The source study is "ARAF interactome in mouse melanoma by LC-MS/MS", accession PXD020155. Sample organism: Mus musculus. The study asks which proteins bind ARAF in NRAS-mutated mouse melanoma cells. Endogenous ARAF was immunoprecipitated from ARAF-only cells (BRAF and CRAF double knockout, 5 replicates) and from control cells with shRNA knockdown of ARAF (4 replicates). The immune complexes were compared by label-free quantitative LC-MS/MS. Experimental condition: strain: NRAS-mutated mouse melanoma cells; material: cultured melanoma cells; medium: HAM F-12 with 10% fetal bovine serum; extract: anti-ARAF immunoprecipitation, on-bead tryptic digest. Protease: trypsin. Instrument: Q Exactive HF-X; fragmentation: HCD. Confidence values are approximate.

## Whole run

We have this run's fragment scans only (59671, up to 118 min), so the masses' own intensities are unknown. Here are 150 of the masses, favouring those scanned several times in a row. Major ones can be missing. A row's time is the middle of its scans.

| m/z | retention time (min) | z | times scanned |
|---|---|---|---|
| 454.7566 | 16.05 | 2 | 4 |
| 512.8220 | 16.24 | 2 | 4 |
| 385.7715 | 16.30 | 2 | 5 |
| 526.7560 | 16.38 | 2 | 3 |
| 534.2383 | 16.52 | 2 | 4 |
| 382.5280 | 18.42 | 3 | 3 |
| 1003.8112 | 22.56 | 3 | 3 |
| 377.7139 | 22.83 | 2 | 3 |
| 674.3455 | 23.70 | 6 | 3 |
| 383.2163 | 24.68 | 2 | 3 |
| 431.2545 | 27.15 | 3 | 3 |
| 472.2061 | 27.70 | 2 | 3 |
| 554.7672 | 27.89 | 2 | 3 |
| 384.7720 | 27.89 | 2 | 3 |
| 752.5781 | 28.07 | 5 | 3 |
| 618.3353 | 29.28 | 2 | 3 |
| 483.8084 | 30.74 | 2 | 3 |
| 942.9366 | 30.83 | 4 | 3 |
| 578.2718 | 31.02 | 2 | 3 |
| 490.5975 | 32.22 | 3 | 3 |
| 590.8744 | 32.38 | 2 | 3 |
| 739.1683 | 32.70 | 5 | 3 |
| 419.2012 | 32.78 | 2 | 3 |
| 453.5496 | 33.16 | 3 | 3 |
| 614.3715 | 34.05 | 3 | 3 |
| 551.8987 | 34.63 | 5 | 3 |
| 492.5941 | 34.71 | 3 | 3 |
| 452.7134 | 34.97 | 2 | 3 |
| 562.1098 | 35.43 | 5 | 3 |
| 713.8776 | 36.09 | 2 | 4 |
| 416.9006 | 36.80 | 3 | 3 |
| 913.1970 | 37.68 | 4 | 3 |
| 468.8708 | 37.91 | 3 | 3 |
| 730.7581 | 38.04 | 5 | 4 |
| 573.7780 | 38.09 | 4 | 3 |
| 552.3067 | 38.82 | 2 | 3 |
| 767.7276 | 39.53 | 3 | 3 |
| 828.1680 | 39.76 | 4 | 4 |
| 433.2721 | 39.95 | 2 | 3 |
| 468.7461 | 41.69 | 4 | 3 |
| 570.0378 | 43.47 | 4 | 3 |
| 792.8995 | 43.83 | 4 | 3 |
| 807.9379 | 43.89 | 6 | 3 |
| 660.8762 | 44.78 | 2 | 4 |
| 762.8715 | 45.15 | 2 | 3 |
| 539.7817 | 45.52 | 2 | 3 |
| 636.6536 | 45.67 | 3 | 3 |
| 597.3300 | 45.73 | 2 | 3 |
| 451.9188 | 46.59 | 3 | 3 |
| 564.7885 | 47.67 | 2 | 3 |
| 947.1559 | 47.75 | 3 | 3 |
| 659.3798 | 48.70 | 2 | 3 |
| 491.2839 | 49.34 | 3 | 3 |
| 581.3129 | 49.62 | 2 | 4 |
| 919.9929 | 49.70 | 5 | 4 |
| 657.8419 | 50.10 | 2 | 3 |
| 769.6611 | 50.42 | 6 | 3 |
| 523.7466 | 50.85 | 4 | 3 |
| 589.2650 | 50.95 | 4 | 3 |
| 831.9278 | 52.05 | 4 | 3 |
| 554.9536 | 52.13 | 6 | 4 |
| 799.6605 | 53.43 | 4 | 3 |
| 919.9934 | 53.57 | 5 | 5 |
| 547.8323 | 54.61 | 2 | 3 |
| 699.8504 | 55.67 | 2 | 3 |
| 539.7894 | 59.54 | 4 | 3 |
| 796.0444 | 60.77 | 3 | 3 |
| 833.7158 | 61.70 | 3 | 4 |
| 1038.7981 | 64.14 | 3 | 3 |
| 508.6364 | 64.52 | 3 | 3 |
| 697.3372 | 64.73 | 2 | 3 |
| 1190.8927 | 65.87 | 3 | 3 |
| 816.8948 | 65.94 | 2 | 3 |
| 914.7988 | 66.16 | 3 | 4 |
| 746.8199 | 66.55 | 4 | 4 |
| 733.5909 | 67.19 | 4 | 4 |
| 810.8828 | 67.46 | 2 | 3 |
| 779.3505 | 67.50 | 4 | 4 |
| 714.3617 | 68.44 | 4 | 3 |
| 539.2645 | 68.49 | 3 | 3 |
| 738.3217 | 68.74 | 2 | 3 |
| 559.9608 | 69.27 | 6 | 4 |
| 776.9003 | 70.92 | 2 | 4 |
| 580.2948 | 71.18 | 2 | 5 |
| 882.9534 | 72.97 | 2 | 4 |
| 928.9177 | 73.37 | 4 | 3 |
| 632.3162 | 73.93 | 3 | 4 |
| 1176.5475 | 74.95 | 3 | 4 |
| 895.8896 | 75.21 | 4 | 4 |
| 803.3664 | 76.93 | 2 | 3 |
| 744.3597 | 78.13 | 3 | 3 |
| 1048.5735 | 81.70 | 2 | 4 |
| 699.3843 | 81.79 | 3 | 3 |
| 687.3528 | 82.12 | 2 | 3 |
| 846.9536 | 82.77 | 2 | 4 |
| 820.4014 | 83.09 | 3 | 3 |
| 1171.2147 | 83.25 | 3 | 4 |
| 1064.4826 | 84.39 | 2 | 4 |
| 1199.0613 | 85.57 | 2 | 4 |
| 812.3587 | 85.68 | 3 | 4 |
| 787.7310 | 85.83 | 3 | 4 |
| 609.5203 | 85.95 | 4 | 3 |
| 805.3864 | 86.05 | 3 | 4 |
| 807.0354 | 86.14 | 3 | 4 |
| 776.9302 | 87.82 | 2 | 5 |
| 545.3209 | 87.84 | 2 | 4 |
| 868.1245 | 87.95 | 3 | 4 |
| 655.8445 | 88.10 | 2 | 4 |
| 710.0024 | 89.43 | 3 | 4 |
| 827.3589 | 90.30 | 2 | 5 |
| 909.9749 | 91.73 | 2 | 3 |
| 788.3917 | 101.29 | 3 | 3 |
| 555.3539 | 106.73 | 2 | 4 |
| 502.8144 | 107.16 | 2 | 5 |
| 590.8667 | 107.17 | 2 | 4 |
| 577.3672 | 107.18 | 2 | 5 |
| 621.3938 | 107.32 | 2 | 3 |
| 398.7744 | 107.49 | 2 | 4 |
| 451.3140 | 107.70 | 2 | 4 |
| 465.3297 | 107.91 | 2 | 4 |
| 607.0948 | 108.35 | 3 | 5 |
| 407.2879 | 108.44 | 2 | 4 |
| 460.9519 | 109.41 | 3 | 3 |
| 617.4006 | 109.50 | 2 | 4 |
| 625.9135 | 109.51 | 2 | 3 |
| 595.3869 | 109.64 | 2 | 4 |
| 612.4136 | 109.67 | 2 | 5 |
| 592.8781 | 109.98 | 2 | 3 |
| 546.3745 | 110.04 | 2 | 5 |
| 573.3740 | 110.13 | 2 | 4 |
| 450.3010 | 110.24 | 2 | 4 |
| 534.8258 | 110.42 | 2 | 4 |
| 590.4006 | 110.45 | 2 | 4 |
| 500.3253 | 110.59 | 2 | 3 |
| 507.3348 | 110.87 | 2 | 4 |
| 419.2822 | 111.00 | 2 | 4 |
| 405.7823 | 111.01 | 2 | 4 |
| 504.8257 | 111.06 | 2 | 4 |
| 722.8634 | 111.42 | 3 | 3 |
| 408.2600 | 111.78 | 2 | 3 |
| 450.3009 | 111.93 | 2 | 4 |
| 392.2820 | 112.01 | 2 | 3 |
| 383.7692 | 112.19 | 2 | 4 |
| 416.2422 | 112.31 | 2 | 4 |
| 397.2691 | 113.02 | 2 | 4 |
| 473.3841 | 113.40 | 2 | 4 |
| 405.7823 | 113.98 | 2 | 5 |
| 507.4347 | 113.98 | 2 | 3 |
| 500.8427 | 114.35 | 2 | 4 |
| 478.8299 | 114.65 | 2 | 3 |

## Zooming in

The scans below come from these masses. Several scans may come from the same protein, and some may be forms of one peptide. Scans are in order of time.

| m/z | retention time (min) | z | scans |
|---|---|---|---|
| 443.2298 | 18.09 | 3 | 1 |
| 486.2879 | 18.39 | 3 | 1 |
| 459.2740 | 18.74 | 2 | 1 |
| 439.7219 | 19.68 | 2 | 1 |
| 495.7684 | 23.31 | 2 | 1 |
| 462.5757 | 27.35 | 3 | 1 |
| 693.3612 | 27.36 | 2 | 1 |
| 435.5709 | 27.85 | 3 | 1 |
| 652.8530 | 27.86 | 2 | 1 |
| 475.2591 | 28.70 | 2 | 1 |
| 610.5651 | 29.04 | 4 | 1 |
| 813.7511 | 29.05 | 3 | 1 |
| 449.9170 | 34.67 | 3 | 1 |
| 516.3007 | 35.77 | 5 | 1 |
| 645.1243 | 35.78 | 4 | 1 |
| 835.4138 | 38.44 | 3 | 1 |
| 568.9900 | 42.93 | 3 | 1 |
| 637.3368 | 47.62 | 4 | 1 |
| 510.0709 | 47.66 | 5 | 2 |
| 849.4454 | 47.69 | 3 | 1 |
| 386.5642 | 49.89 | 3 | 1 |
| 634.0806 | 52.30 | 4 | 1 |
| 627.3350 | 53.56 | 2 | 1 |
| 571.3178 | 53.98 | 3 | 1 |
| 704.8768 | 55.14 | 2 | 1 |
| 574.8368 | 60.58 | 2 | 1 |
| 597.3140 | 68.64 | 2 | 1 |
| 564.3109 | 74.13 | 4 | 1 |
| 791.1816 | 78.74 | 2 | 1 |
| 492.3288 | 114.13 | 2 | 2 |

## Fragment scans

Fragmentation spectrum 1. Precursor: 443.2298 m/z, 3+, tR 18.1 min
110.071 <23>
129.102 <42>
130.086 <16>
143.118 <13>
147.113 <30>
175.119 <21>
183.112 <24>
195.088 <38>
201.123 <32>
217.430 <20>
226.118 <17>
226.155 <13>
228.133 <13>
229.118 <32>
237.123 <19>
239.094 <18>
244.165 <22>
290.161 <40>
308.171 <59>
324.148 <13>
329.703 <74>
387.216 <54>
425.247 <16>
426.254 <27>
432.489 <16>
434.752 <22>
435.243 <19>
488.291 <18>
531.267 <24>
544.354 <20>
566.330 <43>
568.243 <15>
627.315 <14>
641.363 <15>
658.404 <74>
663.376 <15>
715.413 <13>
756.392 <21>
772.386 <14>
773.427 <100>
Candidate: SQHQSPPPPQPK
Confidence: high, 90%
Source protein: Polyadenylate-binding protein-interacting protein 1 (Paip1, F6Y616)
Fragment ions:
110.071 → H immonium
129.102 → y1-H2O
130.086 → y1-NH3
147.113 → y1
226.155 → y2-H2O
244.165 → y2
324.148 → b6-H2O²⁺
566.330 → y5
568.243 → b5
663.376 → y6

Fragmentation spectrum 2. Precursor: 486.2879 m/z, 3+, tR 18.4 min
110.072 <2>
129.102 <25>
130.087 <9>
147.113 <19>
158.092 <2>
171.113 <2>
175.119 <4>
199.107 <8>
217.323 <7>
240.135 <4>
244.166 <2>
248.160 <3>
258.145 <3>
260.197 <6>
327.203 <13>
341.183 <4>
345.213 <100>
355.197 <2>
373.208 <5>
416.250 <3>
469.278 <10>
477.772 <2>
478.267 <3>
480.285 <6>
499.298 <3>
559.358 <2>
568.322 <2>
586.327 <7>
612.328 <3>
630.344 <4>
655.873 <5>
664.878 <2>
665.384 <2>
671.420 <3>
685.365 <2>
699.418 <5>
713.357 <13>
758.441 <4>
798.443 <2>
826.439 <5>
Candidate: RTIQSLKEKPEK
Confidence: very high, 99%
Source protein: OTU domain-containing protein 4 (Otud4, B2RRE7)
Fragment ions:
129.102 → y1-H2O
130.087 → y1-NH3
147.113 → y1
258.145 → y2-H2O
355.197 → y3-H2O
373.208 → y3
480.285 → parent-H2O³⁺
499.298 → b4
568.322 → b5-H2O
586.327 → b5
612.328 → y5-H2O
630.344 → y5
655.873 → b11²⁺
671.420 → a6
699.418 → b6
758.441 → y6

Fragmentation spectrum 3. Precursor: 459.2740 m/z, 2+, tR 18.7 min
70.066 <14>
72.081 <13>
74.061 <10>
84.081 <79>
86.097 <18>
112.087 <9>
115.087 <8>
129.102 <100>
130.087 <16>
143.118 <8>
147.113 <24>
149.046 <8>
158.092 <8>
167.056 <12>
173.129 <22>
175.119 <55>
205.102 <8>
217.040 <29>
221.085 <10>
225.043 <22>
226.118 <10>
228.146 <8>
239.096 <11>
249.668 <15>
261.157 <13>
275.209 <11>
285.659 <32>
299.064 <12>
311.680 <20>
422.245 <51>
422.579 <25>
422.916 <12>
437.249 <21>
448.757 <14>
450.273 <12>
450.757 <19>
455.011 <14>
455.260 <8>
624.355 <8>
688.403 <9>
Candidate: unknown

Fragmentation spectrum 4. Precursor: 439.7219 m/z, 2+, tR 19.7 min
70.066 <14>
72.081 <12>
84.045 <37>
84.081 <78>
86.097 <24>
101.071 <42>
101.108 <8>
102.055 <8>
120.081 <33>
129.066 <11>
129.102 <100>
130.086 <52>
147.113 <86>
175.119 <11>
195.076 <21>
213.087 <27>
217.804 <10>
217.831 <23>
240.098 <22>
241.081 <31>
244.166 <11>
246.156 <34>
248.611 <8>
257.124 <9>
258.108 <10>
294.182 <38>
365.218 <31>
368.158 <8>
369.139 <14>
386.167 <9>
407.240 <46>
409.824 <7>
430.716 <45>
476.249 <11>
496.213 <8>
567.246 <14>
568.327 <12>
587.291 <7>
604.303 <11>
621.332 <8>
Candidate: QEQQAFK
Confidence: very high, 99%
Source protein: Cytoskeleton-associated protein 4 (Ckap4, Q8BMK4)
Fragment ions:
84.045 → E-H2O immonium
84.081 → K-NH3 immonium
101.071 → a1
101.108 → K immonium
102.055 → E immonium
120.081 → F immonium
129.102 → y1-H2O
130.086 → y1-NH3
147.113 → y1
240.098 → b2-H2O
241.081 → b2-NH3
257.124 → int QQ
258.108 → b2
294.182 → y2
365.218 → y3
368.158 → b3-H2O
369.139 → b3-NH3
386.167 → b3
430.716 → parent-H2O²⁺
476.249 → y4-NH3
496.213 → b4-H2O
567.246 → b5-H2O
604.303 → y5-NH3
621.332 → y5

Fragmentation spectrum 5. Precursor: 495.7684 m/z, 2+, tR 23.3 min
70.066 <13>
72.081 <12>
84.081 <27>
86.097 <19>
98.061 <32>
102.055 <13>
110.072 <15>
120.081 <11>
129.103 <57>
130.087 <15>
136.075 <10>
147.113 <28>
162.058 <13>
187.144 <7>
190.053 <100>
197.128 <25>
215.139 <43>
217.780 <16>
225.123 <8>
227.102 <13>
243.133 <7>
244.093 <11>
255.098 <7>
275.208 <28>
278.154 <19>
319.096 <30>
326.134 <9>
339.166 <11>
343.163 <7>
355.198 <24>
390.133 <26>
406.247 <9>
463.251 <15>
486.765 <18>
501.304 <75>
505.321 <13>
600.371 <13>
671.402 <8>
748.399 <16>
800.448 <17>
Candidate: EINEVKMK
Confidence: very high, 99%
Source protein: Cytoskeleton-associated protein 4 (Ckap4, Q8BMK4)
Fragment ions:
72.081 → V immonium
84.081 → K-NH3 immonium
86.097 → L/I immonium
102.055 → a1
129.103 → y1-H2O
130.087 → y1-NH3
147.113 → y1
215.139 → a2
225.123 → b2-H2O
243.133 → b2
278.154 → y2
339.166 → b3-H2O
343.163 → int NEV
406.247 → y3
486.765 → parent-H2O²⁺
505.321 → y4
748.399 → y6

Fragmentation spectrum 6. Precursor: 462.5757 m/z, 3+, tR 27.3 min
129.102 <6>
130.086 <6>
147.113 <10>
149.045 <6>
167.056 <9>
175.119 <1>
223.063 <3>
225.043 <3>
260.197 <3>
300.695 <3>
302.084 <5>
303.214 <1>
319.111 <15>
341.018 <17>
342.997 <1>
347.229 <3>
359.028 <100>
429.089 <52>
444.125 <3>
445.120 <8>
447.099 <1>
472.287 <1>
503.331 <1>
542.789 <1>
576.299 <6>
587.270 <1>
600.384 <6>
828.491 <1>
Candidate: NNGNSADLPLSRK
Confidence: high, 90%
Source protein: OTU domain-containing protein 4 (Otud4, B2RRE7)
Fragment ions:
129.102 → y1-H2O
130.086 → y1-NH3
147.113 → y1
300.695 → y5²⁺
303.214 → y2
503.331 → y4
600.384 → y5
828.491 → y7

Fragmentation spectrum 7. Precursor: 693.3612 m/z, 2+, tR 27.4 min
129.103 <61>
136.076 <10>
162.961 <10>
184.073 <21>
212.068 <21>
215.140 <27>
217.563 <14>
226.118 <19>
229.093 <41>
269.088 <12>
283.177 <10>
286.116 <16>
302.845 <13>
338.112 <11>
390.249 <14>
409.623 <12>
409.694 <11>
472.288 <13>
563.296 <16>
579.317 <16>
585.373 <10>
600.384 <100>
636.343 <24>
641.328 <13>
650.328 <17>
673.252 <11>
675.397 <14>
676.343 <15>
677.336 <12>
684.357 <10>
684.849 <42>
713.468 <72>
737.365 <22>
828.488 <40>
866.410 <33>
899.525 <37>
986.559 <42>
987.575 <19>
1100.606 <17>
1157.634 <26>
Candidate: NNGNSADLPLSRK
Confidence: very high, 99%
Source protein: OTU domain-containing protein 4 (Otud4, B2RRE7)
Fragment ions:
129.103 → y1-H2O
212.068 → b2-NH3
229.093 → b2
269.088 → b3-NH3
286.116 → b3
390.249 → y3
579.317 → y11²⁺
600.384 → y5
636.343 → y12²⁺
673.252 → b7
684.357 → parent-H2O²⁺
684.849 → parent-NH3²⁺
713.468 → y6
828.488 → y7
899.525 → y8
986.559 → y9
1100.606 → y10
1157.634 → y11

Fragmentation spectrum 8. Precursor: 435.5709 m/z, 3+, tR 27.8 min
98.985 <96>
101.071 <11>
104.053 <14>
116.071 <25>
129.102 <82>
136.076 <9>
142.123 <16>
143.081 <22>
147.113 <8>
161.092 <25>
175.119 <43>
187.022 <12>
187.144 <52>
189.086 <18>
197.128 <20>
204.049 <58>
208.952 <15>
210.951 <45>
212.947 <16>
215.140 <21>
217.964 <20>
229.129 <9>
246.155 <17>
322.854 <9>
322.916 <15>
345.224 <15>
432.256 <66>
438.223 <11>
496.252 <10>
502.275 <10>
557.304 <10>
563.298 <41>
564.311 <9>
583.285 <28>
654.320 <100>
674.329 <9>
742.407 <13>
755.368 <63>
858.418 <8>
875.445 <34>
Candidate: STIKPSQMSVAR
Confidence: very high, 99%
Source protein: PAN2-PAN3 deadenylation complex catalytic subunit Pan2 (Pan2, Q8BGF7)
Fragment ions:
101.071 → Q immonium
104.053 → M immonium
161.092 → a2
175.119 → y1
189.086 → b2
229.129 → y2-NH3
246.155 → y2
345.224 → y3
432.256 → y4
438.223 → y8²⁺
502.275 → y9²⁺
563.298 → y5
674.329 → y6-NH3
742.407 → b7
858.418 → y8-NH3
875.445 → y8

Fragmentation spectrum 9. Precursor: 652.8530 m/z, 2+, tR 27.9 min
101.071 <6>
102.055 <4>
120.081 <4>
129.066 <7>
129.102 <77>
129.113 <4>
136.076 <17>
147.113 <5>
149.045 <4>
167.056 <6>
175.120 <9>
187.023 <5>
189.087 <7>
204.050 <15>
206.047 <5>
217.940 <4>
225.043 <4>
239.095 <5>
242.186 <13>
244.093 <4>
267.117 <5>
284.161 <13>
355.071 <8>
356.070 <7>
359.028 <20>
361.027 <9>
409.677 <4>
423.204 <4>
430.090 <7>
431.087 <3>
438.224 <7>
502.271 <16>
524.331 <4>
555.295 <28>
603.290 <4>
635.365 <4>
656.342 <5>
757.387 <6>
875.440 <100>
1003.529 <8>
Same neutral mass as scan 8, at another charge and at about the same time. Shared peaks include scan 8's b2, y1, y8, y8²⁺ and y9²⁺.
Candidate: STIKPSQMSVAR
Confidence: high, 90%
Source protein: PAN2-PAN3 deadenylation complex catalytic subunit Pan2 (Pan2, Q8BGF7)
Fragment ions:
101.071 → Q immonium
129.113 → R immonium
175.120 → y1
189.087 → b2
284.161 → b3-H2O
438.224 → y8²⁺
502.271 → y9²⁺
875.440 → y8
1003.529 → y9

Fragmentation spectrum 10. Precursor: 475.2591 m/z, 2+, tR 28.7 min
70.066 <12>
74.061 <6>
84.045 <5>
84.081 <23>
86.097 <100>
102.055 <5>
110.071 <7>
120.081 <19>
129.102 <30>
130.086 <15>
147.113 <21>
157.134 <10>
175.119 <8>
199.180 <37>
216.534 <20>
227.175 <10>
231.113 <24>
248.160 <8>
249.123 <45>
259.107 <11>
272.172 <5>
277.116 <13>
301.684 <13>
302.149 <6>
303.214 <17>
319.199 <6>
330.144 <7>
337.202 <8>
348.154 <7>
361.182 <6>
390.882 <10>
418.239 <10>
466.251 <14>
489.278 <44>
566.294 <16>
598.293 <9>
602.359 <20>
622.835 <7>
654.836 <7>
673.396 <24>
Candidate: EFALADRK
Confidence: very high, 99%
Source protein: PAN2-PAN3 deadenylation complex catalytic subunit Pan2 (Pan2, Q8BGF7)
Fragment ions:
84.045 → E-H2O immonium
84.081 → K-NH3 immonium
86.097 → L/I immonium
102.055 → a1
120.081 → F immonium
129.102 → y1-H2O
130.086 → y1-NH3
147.113 → y1
249.123 → a2
259.107 → b2-H2O
277.116 → b2
301.684 → y5²⁺
303.214 → y2
330.144 → b3-H2O
337.202 → y6²⁺
348.154 → b3
418.239 → y3
466.251 → parent-H2O²⁺
489.278 → y4
602.359 → y5
673.396 → y6

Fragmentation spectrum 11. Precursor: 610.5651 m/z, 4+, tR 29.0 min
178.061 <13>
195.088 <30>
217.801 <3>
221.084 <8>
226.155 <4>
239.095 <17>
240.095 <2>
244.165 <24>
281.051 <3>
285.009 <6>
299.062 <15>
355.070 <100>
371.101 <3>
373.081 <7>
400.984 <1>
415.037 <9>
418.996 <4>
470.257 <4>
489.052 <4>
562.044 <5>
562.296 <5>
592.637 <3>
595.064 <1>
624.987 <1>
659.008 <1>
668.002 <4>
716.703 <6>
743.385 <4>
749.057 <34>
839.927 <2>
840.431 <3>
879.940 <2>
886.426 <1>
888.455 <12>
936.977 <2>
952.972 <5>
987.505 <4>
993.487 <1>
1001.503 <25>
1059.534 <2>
Candidate: GHPPTQILNREREPGSAEPEPK
Confidence: low, 60%
Source protein: OTU domain-containing protein 4 (Otud4, B2RRE7), if the peptide is right
Fragment ions:
195.088 → b2
226.155 → y2-H2O
244.165 → y2
470.257 → y4
562.044 → y20⁴⁺
562.296 → y20⁴⁺ 13C
716.703 → y19³⁺
749.057 → y20³⁺

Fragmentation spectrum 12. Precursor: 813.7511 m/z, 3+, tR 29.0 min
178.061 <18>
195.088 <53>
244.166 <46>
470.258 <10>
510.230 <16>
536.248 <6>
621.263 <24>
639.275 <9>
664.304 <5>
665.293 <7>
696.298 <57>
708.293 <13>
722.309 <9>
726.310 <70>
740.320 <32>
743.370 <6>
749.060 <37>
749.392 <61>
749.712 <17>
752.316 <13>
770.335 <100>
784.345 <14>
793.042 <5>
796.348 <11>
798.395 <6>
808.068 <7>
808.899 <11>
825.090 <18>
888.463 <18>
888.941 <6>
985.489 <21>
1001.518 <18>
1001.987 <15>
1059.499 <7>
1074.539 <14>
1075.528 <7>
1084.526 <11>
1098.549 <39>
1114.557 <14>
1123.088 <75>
Candidate: GHPPTQILNREREPGSAEPEPK
Confidence: low, 60%
Source protein: OTU domain-containing protein 4 (Otud4, B2RRE7), if the peptide is right
Fragment ions:
195.088 → b2
244.166 → y2
470.258 → y4
749.060 → y20³⁺
749.392 → y20³⁺ 13C
798.395 → y14²⁺
808.068 → parent-NH3³⁺
985.489 → b18²⁺
1074.539 → y19²⁺
1098.549 → b20²⁺
1114.557 → y20-NH3²⁺
1123.088 → y20²⁺

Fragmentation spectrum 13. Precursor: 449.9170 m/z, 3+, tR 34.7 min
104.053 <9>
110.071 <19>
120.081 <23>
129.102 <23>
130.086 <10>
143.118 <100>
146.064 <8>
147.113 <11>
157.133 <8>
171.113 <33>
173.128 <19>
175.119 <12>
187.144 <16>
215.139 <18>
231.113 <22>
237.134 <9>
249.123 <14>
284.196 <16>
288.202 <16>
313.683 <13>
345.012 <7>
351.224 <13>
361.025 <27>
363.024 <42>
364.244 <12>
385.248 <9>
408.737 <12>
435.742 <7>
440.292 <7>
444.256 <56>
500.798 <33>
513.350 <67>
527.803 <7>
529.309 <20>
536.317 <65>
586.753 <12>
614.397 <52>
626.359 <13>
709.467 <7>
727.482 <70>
Candidate: EFALADRKELR
Confidence: very high, 99%
Source protein: PAN2-PAN3 deadenylation complex catalytic subunit Pan2 (Pan2, Q8BGF7)
Fragment ions:
120.081 → F immonium
175.119 → y1
249.123 → a2
288.202 → y2
351.224 → y5²⁺
408.737 → y6²⁺
435.742 → y7-NH3²⁺
444.256 → y7²⁺
500.798 → y8²⁺
527.803 → y9-NH3²⁺
536.317 → y9²⁺
Probably co-isolated: GILTPRIK (2+), giving y1 147.113, b2 171.113, b3 284.196, y4 513.350, y5 614.397, y6 727.482

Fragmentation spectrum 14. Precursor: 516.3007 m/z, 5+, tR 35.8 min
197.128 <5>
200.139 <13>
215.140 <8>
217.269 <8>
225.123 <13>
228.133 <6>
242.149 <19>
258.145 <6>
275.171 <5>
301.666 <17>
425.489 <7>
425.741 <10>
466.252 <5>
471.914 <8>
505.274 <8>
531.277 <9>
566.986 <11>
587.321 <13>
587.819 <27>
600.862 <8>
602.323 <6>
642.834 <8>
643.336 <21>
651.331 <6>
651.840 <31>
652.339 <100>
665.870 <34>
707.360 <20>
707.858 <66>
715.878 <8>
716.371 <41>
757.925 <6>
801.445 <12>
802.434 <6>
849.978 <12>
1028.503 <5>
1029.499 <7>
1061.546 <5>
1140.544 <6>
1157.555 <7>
Candidate: NLNKPIKAPSALPPRLQHPSSGVR
Confidence: high, 90%
Source protein: OTU domain-containing protein 4 (Otud4, B2RRE7)
Fragment ions:
200.139 → a2
228.133 → b2
301.666 → y6²⁺
505.274 → y5
566.986 → y16³⁺
602.323 → y6
665.870 → y12²⁺
757.925 → y14²⁺
801.445 → y15²⁺
849.978 → y16²⁺

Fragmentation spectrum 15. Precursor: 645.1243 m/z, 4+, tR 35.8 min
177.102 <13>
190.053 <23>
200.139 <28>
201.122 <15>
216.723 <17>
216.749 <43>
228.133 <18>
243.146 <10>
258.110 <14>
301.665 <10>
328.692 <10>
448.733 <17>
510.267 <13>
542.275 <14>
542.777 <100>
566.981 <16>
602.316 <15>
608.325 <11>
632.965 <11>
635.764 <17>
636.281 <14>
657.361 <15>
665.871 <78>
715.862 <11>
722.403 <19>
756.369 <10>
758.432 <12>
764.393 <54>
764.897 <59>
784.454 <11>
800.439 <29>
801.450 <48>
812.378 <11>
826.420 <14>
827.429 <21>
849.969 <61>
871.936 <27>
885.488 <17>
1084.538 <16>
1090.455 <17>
The same neutral mass as scan 14, at another charge and at about the same time. The peaks in common include scan 14's b2, y6²⁺, y12²⁺, y15²⁺, y16²⁺ and y16³⁺.
Candidate: NLNKPIKAPSALPPRLQHPSSGVR
Confidence: high, 90%
Source protein: OTU domain-containing protein 4 (Otud4, B2RRE7)
Fragment ions:
200.139 → a2
228.133 → b2
301.665 → y6²⁺
566.981 → y16³⁺
665.871 → y12²⁺
722.403 → y13²⁺
801.450 → y15²⁺
849.969 → y16²⁺
885.488 → y17²⁺

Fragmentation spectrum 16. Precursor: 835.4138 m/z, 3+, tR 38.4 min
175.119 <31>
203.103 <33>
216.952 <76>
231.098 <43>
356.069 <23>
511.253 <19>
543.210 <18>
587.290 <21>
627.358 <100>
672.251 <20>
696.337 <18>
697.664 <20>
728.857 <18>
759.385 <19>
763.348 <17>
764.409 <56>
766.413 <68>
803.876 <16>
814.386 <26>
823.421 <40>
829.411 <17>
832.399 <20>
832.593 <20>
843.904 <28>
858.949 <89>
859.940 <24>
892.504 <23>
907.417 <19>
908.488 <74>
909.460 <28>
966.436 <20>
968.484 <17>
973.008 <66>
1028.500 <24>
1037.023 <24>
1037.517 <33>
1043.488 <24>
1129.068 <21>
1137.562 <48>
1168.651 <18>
Candidate: TESNQEVANPEHYIKHPLQNR
Confidence: very high, 99%
Source protein: Eukaryotic translation initiation factor 4E (Eif4e, P63073)
Fragment ions:
175.119 → y1
203.103 → a2
231.098 → b2
543.210 → b5-NH3
627.358 → y5
672.251 → b6-NH3
764.409 → y6
766.413 → y12²⁺
823.421 → y13²⁺
829.411 → parent-H2O³⁺
858.949 → y14²⁺
892.504 → y7
908.488 → y15²⁺
973.008 → y16²⁺
1037.023 → y17²⁺
1037.517 → y17²⁺ 13C
1129.068 → y19-NH3²⁺
1137.562 → y19²⁺
1168.651 → y9

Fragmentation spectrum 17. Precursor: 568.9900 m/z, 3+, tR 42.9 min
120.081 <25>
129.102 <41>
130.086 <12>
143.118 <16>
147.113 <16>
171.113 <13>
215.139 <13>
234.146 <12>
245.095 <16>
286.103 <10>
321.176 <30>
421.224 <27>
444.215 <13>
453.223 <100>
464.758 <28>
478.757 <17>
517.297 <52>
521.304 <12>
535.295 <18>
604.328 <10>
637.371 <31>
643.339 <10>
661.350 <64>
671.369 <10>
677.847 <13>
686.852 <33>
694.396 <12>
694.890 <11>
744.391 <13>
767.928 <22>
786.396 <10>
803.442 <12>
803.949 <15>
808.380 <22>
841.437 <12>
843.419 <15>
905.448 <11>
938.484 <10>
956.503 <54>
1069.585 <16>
Candidate: VAFNPEQRPLHGVLK
Confidence: high, 90%
Source protein: Ribosomal RNA processing protein 1 homolog B (Rrp1b, Q91YK2)
Fragment ions:
120.081 → F immonium
129.102 → y1-H2O
130.086 → y1-NH3
143.118 → a2
147.113 → y1
171.113 → b2
637.371 → y11²⁺
694.396 → y12²⁺
767.928 → y13²⁺
803.442 → y14²⁺
803.949 → y14²⁺ 13C

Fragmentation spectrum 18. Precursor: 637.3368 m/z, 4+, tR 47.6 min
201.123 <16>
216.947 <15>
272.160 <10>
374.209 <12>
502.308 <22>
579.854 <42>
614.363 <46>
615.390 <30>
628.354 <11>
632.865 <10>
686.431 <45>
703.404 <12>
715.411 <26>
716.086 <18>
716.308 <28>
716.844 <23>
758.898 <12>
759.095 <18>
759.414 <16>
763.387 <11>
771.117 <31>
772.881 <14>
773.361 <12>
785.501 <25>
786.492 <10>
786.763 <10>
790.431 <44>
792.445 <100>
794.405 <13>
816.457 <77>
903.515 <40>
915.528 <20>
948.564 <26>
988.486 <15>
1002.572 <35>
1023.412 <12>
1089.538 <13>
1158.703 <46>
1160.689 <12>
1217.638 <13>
Candidate: LSNADIHGVHSENGLVLSEELGKK
Confidence: low, 60%
Source protein: OTU domain-containing protein 4 (Otud4, B2RRE7), if the peptide is right
Fragment ions:
201.123 → b2
703.404 → y6
772.881 → b15²⁺
790.431 → y7
903.515 → y8
1002.572 → y9

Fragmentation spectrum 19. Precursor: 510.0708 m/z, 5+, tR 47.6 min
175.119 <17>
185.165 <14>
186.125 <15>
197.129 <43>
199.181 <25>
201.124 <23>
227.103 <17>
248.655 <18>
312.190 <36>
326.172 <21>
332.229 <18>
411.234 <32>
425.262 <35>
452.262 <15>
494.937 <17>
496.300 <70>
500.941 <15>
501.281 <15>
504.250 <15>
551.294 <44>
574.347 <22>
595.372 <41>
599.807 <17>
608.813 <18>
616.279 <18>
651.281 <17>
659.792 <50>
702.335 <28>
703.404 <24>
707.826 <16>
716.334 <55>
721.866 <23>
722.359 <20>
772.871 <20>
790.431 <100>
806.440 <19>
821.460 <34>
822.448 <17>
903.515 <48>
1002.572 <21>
Candidate: LSNADIHGVHSENGLVLSEELGKK
Confidence: high, 90%
Source protein: OTU domain-containing protein 4 (Otud4, B2RRE7)
Fragment ions:
201.124 → b2
332.229 → y3
452.262 → y8²⁺
703.404 → y6
707.826 → b14-NH3²⁺
716.334 → b14²⁺
772.871 → b15²⁺
790.431 → y7
903.515 → y8
1002.572 → y9

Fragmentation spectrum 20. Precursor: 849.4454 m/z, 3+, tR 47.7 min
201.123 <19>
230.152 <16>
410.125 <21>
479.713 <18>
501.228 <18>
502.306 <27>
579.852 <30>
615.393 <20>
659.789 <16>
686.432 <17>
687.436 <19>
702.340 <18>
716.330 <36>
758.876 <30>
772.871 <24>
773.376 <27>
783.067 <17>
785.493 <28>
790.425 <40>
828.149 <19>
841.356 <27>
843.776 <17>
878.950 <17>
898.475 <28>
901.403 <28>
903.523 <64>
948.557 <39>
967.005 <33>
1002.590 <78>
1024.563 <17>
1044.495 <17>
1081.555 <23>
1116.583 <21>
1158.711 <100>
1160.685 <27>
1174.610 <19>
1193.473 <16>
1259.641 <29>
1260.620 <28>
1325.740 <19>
The same neutral mass as scan 19, in a different charge state and at about the same time. The peaks in common include that scan's b2, b14²⁺, b15²⁺, y7, y8 and y9.
Candidate: LSNADIHGVHSENGLVLSEELGKK
Confidence: high, 90%
Source protein: OTU domain-containing protein 4 (Otud4, B2RRE7)
Fragment ions:
201.123 → b2
501.228 → b5
716.330 → b14²⁺
772.871 → b15²⁺
773.376 → b15²⁺ 13C
790.425 → y7
843.776 → parent-NH3³⁺
878.950 → b17²⁺
898.475 → y17²⁺
903.523 → y8
967.005 → y18²⁺
1002.590 → y9
1116.583 → y21²⁺

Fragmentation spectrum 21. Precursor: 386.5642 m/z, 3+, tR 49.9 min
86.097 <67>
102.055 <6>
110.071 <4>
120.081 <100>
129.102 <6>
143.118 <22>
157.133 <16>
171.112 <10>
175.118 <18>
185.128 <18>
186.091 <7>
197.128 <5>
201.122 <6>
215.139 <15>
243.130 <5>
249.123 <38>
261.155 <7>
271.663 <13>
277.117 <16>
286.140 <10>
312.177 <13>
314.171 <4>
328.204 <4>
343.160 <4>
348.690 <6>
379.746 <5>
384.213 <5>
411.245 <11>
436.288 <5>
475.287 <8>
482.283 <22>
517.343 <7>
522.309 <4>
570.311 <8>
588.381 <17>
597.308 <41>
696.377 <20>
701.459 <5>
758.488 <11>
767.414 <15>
Candidate: GGRWLITLNK
Confidence: high, 90%
Source protein: Eukaryotic translation initiation factor 4E (Eif4e, P63073)
Fragment ions:
86.097 → L/I immonium
129.102 → y1-H2O
261.155 → y2
384.213 → b7-NH3²⁺
475.287 → y4
570.311 → b5
588.381 → y5
701.459 → y6
767.414 → b7-NH3
Probably co-isolated: FELAVDAVHR (3+), giving y1 175.118, b2 277.117, y2 312.177, y3 411.245, y4 482.283, y5 597.308, y6 696.377

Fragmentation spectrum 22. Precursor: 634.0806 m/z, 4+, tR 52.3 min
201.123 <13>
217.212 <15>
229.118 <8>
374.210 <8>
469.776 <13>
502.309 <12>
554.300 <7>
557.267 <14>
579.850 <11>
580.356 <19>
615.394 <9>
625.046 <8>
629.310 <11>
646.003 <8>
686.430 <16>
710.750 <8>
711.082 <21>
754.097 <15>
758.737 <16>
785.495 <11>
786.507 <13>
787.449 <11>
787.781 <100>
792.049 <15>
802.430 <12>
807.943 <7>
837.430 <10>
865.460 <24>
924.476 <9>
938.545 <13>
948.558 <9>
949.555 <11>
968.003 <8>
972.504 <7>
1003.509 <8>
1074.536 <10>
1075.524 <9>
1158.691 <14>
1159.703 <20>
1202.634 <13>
Candidate: ADIDLASGSSAVEGKGHPPTQILNR
Confidence: low, 60%
Source protein: OTU domain-containing protein 4 (Otud4, B2RRE7), if the peptide is right
Fragment ions:
469.776 → y8²⁺
924.476 → y18²⁺
938.545 → y8
968.003 → y19²⁺
1003.509 → y20²⁺

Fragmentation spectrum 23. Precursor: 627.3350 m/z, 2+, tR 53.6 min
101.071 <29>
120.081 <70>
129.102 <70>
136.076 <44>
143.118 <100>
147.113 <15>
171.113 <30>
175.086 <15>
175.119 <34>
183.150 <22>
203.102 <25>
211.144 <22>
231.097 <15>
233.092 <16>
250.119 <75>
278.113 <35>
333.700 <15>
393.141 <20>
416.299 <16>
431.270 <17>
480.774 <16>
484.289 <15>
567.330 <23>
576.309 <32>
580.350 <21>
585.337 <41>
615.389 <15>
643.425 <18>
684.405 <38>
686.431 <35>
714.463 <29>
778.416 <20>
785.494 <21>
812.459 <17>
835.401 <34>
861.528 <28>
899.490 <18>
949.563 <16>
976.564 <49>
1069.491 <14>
Candidate: NYDFAQVLKR
Confidence: very high, 99%
Source protein: PAN2-PAN3 deadenylation complex catalytic subunit Pan2 (Pan2, Q8BGF7)
Fragment ions:
101.071 → Q immonium
120.081 → F immonium
136.076 → Y immonium
175.119 → y1
250.119 → a2
278.113 → b2
393.141 → b3
416.299 → y3
431.270 → y7²⁺
643.425 → y5
714.463 → y6
861.528 → y7
976.564 → y8

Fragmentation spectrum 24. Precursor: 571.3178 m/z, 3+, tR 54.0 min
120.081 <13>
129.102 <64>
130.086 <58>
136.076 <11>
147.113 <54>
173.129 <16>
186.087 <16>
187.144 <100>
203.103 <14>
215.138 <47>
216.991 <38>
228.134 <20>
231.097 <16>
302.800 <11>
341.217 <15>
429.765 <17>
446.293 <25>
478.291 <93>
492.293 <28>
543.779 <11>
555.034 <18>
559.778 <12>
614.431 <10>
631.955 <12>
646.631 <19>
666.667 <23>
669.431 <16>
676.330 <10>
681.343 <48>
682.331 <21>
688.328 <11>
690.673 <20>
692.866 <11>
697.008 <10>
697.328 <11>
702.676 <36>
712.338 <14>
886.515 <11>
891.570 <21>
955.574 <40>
Candidate: TLINAEDPPM(ox)IVVRK
Confidence: high, 90%
Source protein: Ras GTPase-activating-like protein IQGAP1 (Iqgap1, Q9JKF1)
Fragment ions:
129.102 → y1-H2O
130.086 → y1-NH3
147.113 → y1
186.087 → int NA
187.144 → a2
215.138 → b2
228.134 → int IN
341.217 → int LIN
429.765 → y7²⁺
446.293 → y8-CH4SO²⁺
478.291 → y8²⁺
614.431 → y5
692.866 → y12²⁺
891.570 → y8-CH4SO
955.574 → y8

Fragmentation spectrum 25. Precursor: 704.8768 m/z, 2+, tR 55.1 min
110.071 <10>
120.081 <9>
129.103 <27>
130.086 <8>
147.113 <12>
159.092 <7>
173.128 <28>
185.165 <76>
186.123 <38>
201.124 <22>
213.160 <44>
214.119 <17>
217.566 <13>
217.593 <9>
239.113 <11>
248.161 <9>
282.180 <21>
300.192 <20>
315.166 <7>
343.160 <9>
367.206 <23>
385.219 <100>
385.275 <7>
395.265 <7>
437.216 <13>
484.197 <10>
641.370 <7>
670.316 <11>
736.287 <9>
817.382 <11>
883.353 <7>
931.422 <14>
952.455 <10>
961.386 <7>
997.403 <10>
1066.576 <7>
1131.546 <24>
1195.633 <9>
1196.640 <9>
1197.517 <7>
Candidate: NVEYEIWLKSK
Confidence: high, 90%
Source protein: OTU domain-containing protein 4 (Otud4, B2RRE7)
Fragment ions:
129.103 → y1-H2O
130.086 → y1-NH3
147.113 → y1
159.092 → W immonium
186.123 → a2
214.119 → b2
315.166 → a3
343.160 → b3
1066.576 → y8
1195.633 → y9
1196.640 → y9 13C

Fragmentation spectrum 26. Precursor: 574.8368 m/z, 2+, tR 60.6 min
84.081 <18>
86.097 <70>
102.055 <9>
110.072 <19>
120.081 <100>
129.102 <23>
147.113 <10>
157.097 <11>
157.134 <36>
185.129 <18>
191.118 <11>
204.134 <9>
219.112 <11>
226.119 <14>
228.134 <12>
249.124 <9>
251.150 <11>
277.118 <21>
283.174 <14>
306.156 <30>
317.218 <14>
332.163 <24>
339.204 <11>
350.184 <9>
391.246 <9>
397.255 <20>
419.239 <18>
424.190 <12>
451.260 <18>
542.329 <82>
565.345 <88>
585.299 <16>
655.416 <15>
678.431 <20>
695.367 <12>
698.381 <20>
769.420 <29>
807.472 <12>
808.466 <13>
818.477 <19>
Candidate: VGALLVQSFSK
Confidence: very high, 99%
Source protein: Rho guanine nucleotide exchange factor 17 (Arhgef17, Q80U35)
Fragment ions:
84.081 → K-NH3 immonium
86.097 → L/I immonium
120.081 → F immonium
129.102 → a2
147.113 → y1
157.097 → b2
228.134 → b3
695.367 → y6
808.466 → y7
Probably co-isolated: NGKDLGLAFEIPAHIK (3+), giving y3 397.255, y5 565.345, b6 585.299, y6 678.431, b7 698.381, b8 769.420, y7 807.472

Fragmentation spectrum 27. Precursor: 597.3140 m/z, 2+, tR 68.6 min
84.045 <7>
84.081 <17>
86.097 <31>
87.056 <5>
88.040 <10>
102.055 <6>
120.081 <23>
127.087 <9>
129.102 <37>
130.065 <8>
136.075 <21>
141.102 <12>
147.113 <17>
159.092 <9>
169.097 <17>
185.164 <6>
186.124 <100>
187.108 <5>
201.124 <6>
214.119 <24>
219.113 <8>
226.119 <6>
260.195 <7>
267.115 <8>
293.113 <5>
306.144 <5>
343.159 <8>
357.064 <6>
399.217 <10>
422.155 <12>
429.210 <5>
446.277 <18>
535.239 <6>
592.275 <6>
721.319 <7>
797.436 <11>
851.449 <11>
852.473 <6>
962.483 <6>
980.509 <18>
Against scan 25, this peptide measures about 215.13 Da lighter. Shared peaks include that scan's b2, b3 and y1. Shifted by that mass: that scan's y9 to 980.509 (y7 here).
Candidate: NVEYEIWLK
Confidence: very high, 99%
Source protein: OTU domain-containing protein 4 (Otud4, B2RRE7)
Fragment ions:
84.045 → E-H2O immonium
84.081 → K-NH3 immonium
86.097 → L/I immonium
87.056 → a1
102.055 → E immonium
129.102 → y1-H2O
136.075 → Y immonium
147.113 → y1
159.092 → W immonium
186.124 → a2
214.119 → b2
260.195 → y2
293.113 → int EY
343.159 → b3
422.155 → int EYE
429.210 → int EIW
446.277 → y3
535.239 → int EYEI
592.275 → int YEIW
980.509 → y7

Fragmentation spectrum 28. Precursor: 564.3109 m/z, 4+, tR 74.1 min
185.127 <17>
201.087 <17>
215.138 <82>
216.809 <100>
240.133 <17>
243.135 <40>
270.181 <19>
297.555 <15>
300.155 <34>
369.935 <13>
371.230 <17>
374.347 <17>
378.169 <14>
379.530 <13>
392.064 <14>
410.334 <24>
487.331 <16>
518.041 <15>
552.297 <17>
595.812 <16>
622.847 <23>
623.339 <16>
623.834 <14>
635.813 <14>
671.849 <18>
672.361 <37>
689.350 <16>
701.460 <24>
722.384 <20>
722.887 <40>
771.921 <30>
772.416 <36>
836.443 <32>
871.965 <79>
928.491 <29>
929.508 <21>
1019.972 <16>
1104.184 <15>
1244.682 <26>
Candidate: LEGVLAEVAQHYQDTLIRAK
Confidence: very high, 99%
Source protein: Ras GTPase-activating-like protein IQGAP1 (Iqgap1, Q9JKF1)
Fragment ions:
185.127 → int LA
201.087 → int AE
215.138 → a2
243.135 → b2
270.181 → int GVL
300.155 → b3
487.331 → y4
622.847 → y10²⁺
701.460 → y6
722.384 → y12²⁺
771.921 → y13²⁺
772.416 → y13²⁺ 13C
836.443 → y14²⁺
871.965 → y15²⁺
928.491 → y16²⁺
1244.682 → y10

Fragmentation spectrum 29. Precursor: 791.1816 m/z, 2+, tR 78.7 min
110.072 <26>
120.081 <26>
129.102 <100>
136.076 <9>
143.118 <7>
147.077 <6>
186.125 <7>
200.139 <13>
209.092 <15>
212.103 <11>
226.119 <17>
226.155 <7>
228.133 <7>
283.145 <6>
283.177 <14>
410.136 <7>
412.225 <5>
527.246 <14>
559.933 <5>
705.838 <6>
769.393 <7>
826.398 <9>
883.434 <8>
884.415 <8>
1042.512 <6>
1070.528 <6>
Candidate: no confident match

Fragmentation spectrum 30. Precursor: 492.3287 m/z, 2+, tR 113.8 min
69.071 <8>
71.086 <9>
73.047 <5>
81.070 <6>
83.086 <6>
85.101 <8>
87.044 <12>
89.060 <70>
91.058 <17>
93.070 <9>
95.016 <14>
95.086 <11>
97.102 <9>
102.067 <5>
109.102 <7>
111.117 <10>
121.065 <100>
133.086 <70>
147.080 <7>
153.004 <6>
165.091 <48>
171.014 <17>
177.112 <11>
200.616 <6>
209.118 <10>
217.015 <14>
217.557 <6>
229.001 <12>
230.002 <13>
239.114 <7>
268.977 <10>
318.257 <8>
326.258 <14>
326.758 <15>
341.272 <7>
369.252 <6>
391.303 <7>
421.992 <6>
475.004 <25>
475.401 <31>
Candidate: unassigned

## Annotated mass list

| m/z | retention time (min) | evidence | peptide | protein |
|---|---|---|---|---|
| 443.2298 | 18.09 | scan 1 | SQHQSPPPPQPK | Paip1 |
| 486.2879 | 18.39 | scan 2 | RTIQSLKEKPEK | Otud4 |
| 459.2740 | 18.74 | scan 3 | unknown | - |
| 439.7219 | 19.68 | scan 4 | QEQQAFK | Ckap4 |
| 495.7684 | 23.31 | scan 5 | EINEVKMK | Ckap4 |
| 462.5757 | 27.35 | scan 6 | NNGNSADLPLSRK | Otud4 |
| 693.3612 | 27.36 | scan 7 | NNGNSADLPLSRK | Otud4 |
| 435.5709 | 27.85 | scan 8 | STIKPSQMSVAR | Pan2 |
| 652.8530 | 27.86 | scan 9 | STIKPSQMSVAR | Pan2 |
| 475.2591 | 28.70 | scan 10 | EFALADRK | Pan2 |
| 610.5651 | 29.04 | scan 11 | GHPPTQILNREREPGSAEPEPK (uncertain) | Otud4, if the peptide is right |
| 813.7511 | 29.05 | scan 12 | GHPPTQILNREREPGSAEPEPK (uncertain) | Otud4, if the peptide is right |
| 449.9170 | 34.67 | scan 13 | EFALADRKELR | Pan2 |
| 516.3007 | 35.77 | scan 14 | NLNKPIKAPSALPPRLQHPSSGVR | Otud4 |
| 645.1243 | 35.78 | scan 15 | NLNKPIKAPSALPPRLQHPSSGVR | Otud4 |
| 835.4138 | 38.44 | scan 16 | TESNQEVANPEHYIKHPLQNR | Eif4e |
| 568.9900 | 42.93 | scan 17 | VAFNPEQRPLHGVLK | Rrp1b |
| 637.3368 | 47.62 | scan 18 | LSNADIHGVHSENGLVLSEELGKK (uncertain) | Otud4, if the peptide is right |
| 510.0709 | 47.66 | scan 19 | LSNADIHGVHSENGLVLSEELGKK | Otud4 |
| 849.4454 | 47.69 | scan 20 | LSNADIHGVHSENGLVLSEELGKK | Otud4 |
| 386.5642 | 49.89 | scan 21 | GGRWLITLNK | Eif4e |
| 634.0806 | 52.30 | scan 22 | ADIDLASGSSAVEGKGHPPTQILNR (uncertain) | Otud4, if the peptide is right |
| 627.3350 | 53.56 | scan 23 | NYDFAQVLKR | Pan2 |
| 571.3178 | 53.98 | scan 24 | TLINAEDPPM(ox)IVVRK | Iqgap1 |
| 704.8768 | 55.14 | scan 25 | NVEYEIWLKSK | Otud4 |
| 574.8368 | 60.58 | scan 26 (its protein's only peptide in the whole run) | VGALLVQSFSK | Arhgef17 (rests on one peptide) |
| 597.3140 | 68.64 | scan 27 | NVEYEIWLK | Otud4 |
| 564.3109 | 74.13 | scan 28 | LEGVLAEVAQHYQDTLIRAK | Iqgap1 |
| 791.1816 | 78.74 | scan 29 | unknown | - |
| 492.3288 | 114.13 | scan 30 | unknown | - |

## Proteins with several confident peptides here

- Scans 2, 6, 7, 14, 15, 19, 20, 25 and 27: 6 peptides of OTU domain-containing protein 4 (Otud4, B2RRE7). These scans cover residues 232-244, 256-266, 299-322, 364-387 and 977-988 of its 1107 residues. Scans 11, 12, 18 and 22 may belong here too.
- Scans 4 and 5: 2 peptides of Cytoskeleton-associated protein 4 (Ckap4, Q8BMK4). These scans cover residues 244-251 and 313-319 of its 575 residues.
- Scans 8, 9, 10, 13 and 23: 4 peptides of PAN2-PAN3 deadenylation complex catalytic subunit Pan2 (Pan2, Q8BGF7). These scans cover residues 692-701, 773-783 and 997-1008 of its 1200 residues.
- Scans 16 and 21: 2 peptides of Eukaryotic translation initiation factor 4E (Eif4e, P63073). These scans cover residues 22-42 and 110-119 of its 217 residues.
- Scans 24 and 28: 2 peptides of Ras GTPase-activating-like protein IQGAP1 (Iqgap1, Q9JKF1). These scans cover residues 568-587 and 857-871 of its 1657 residues.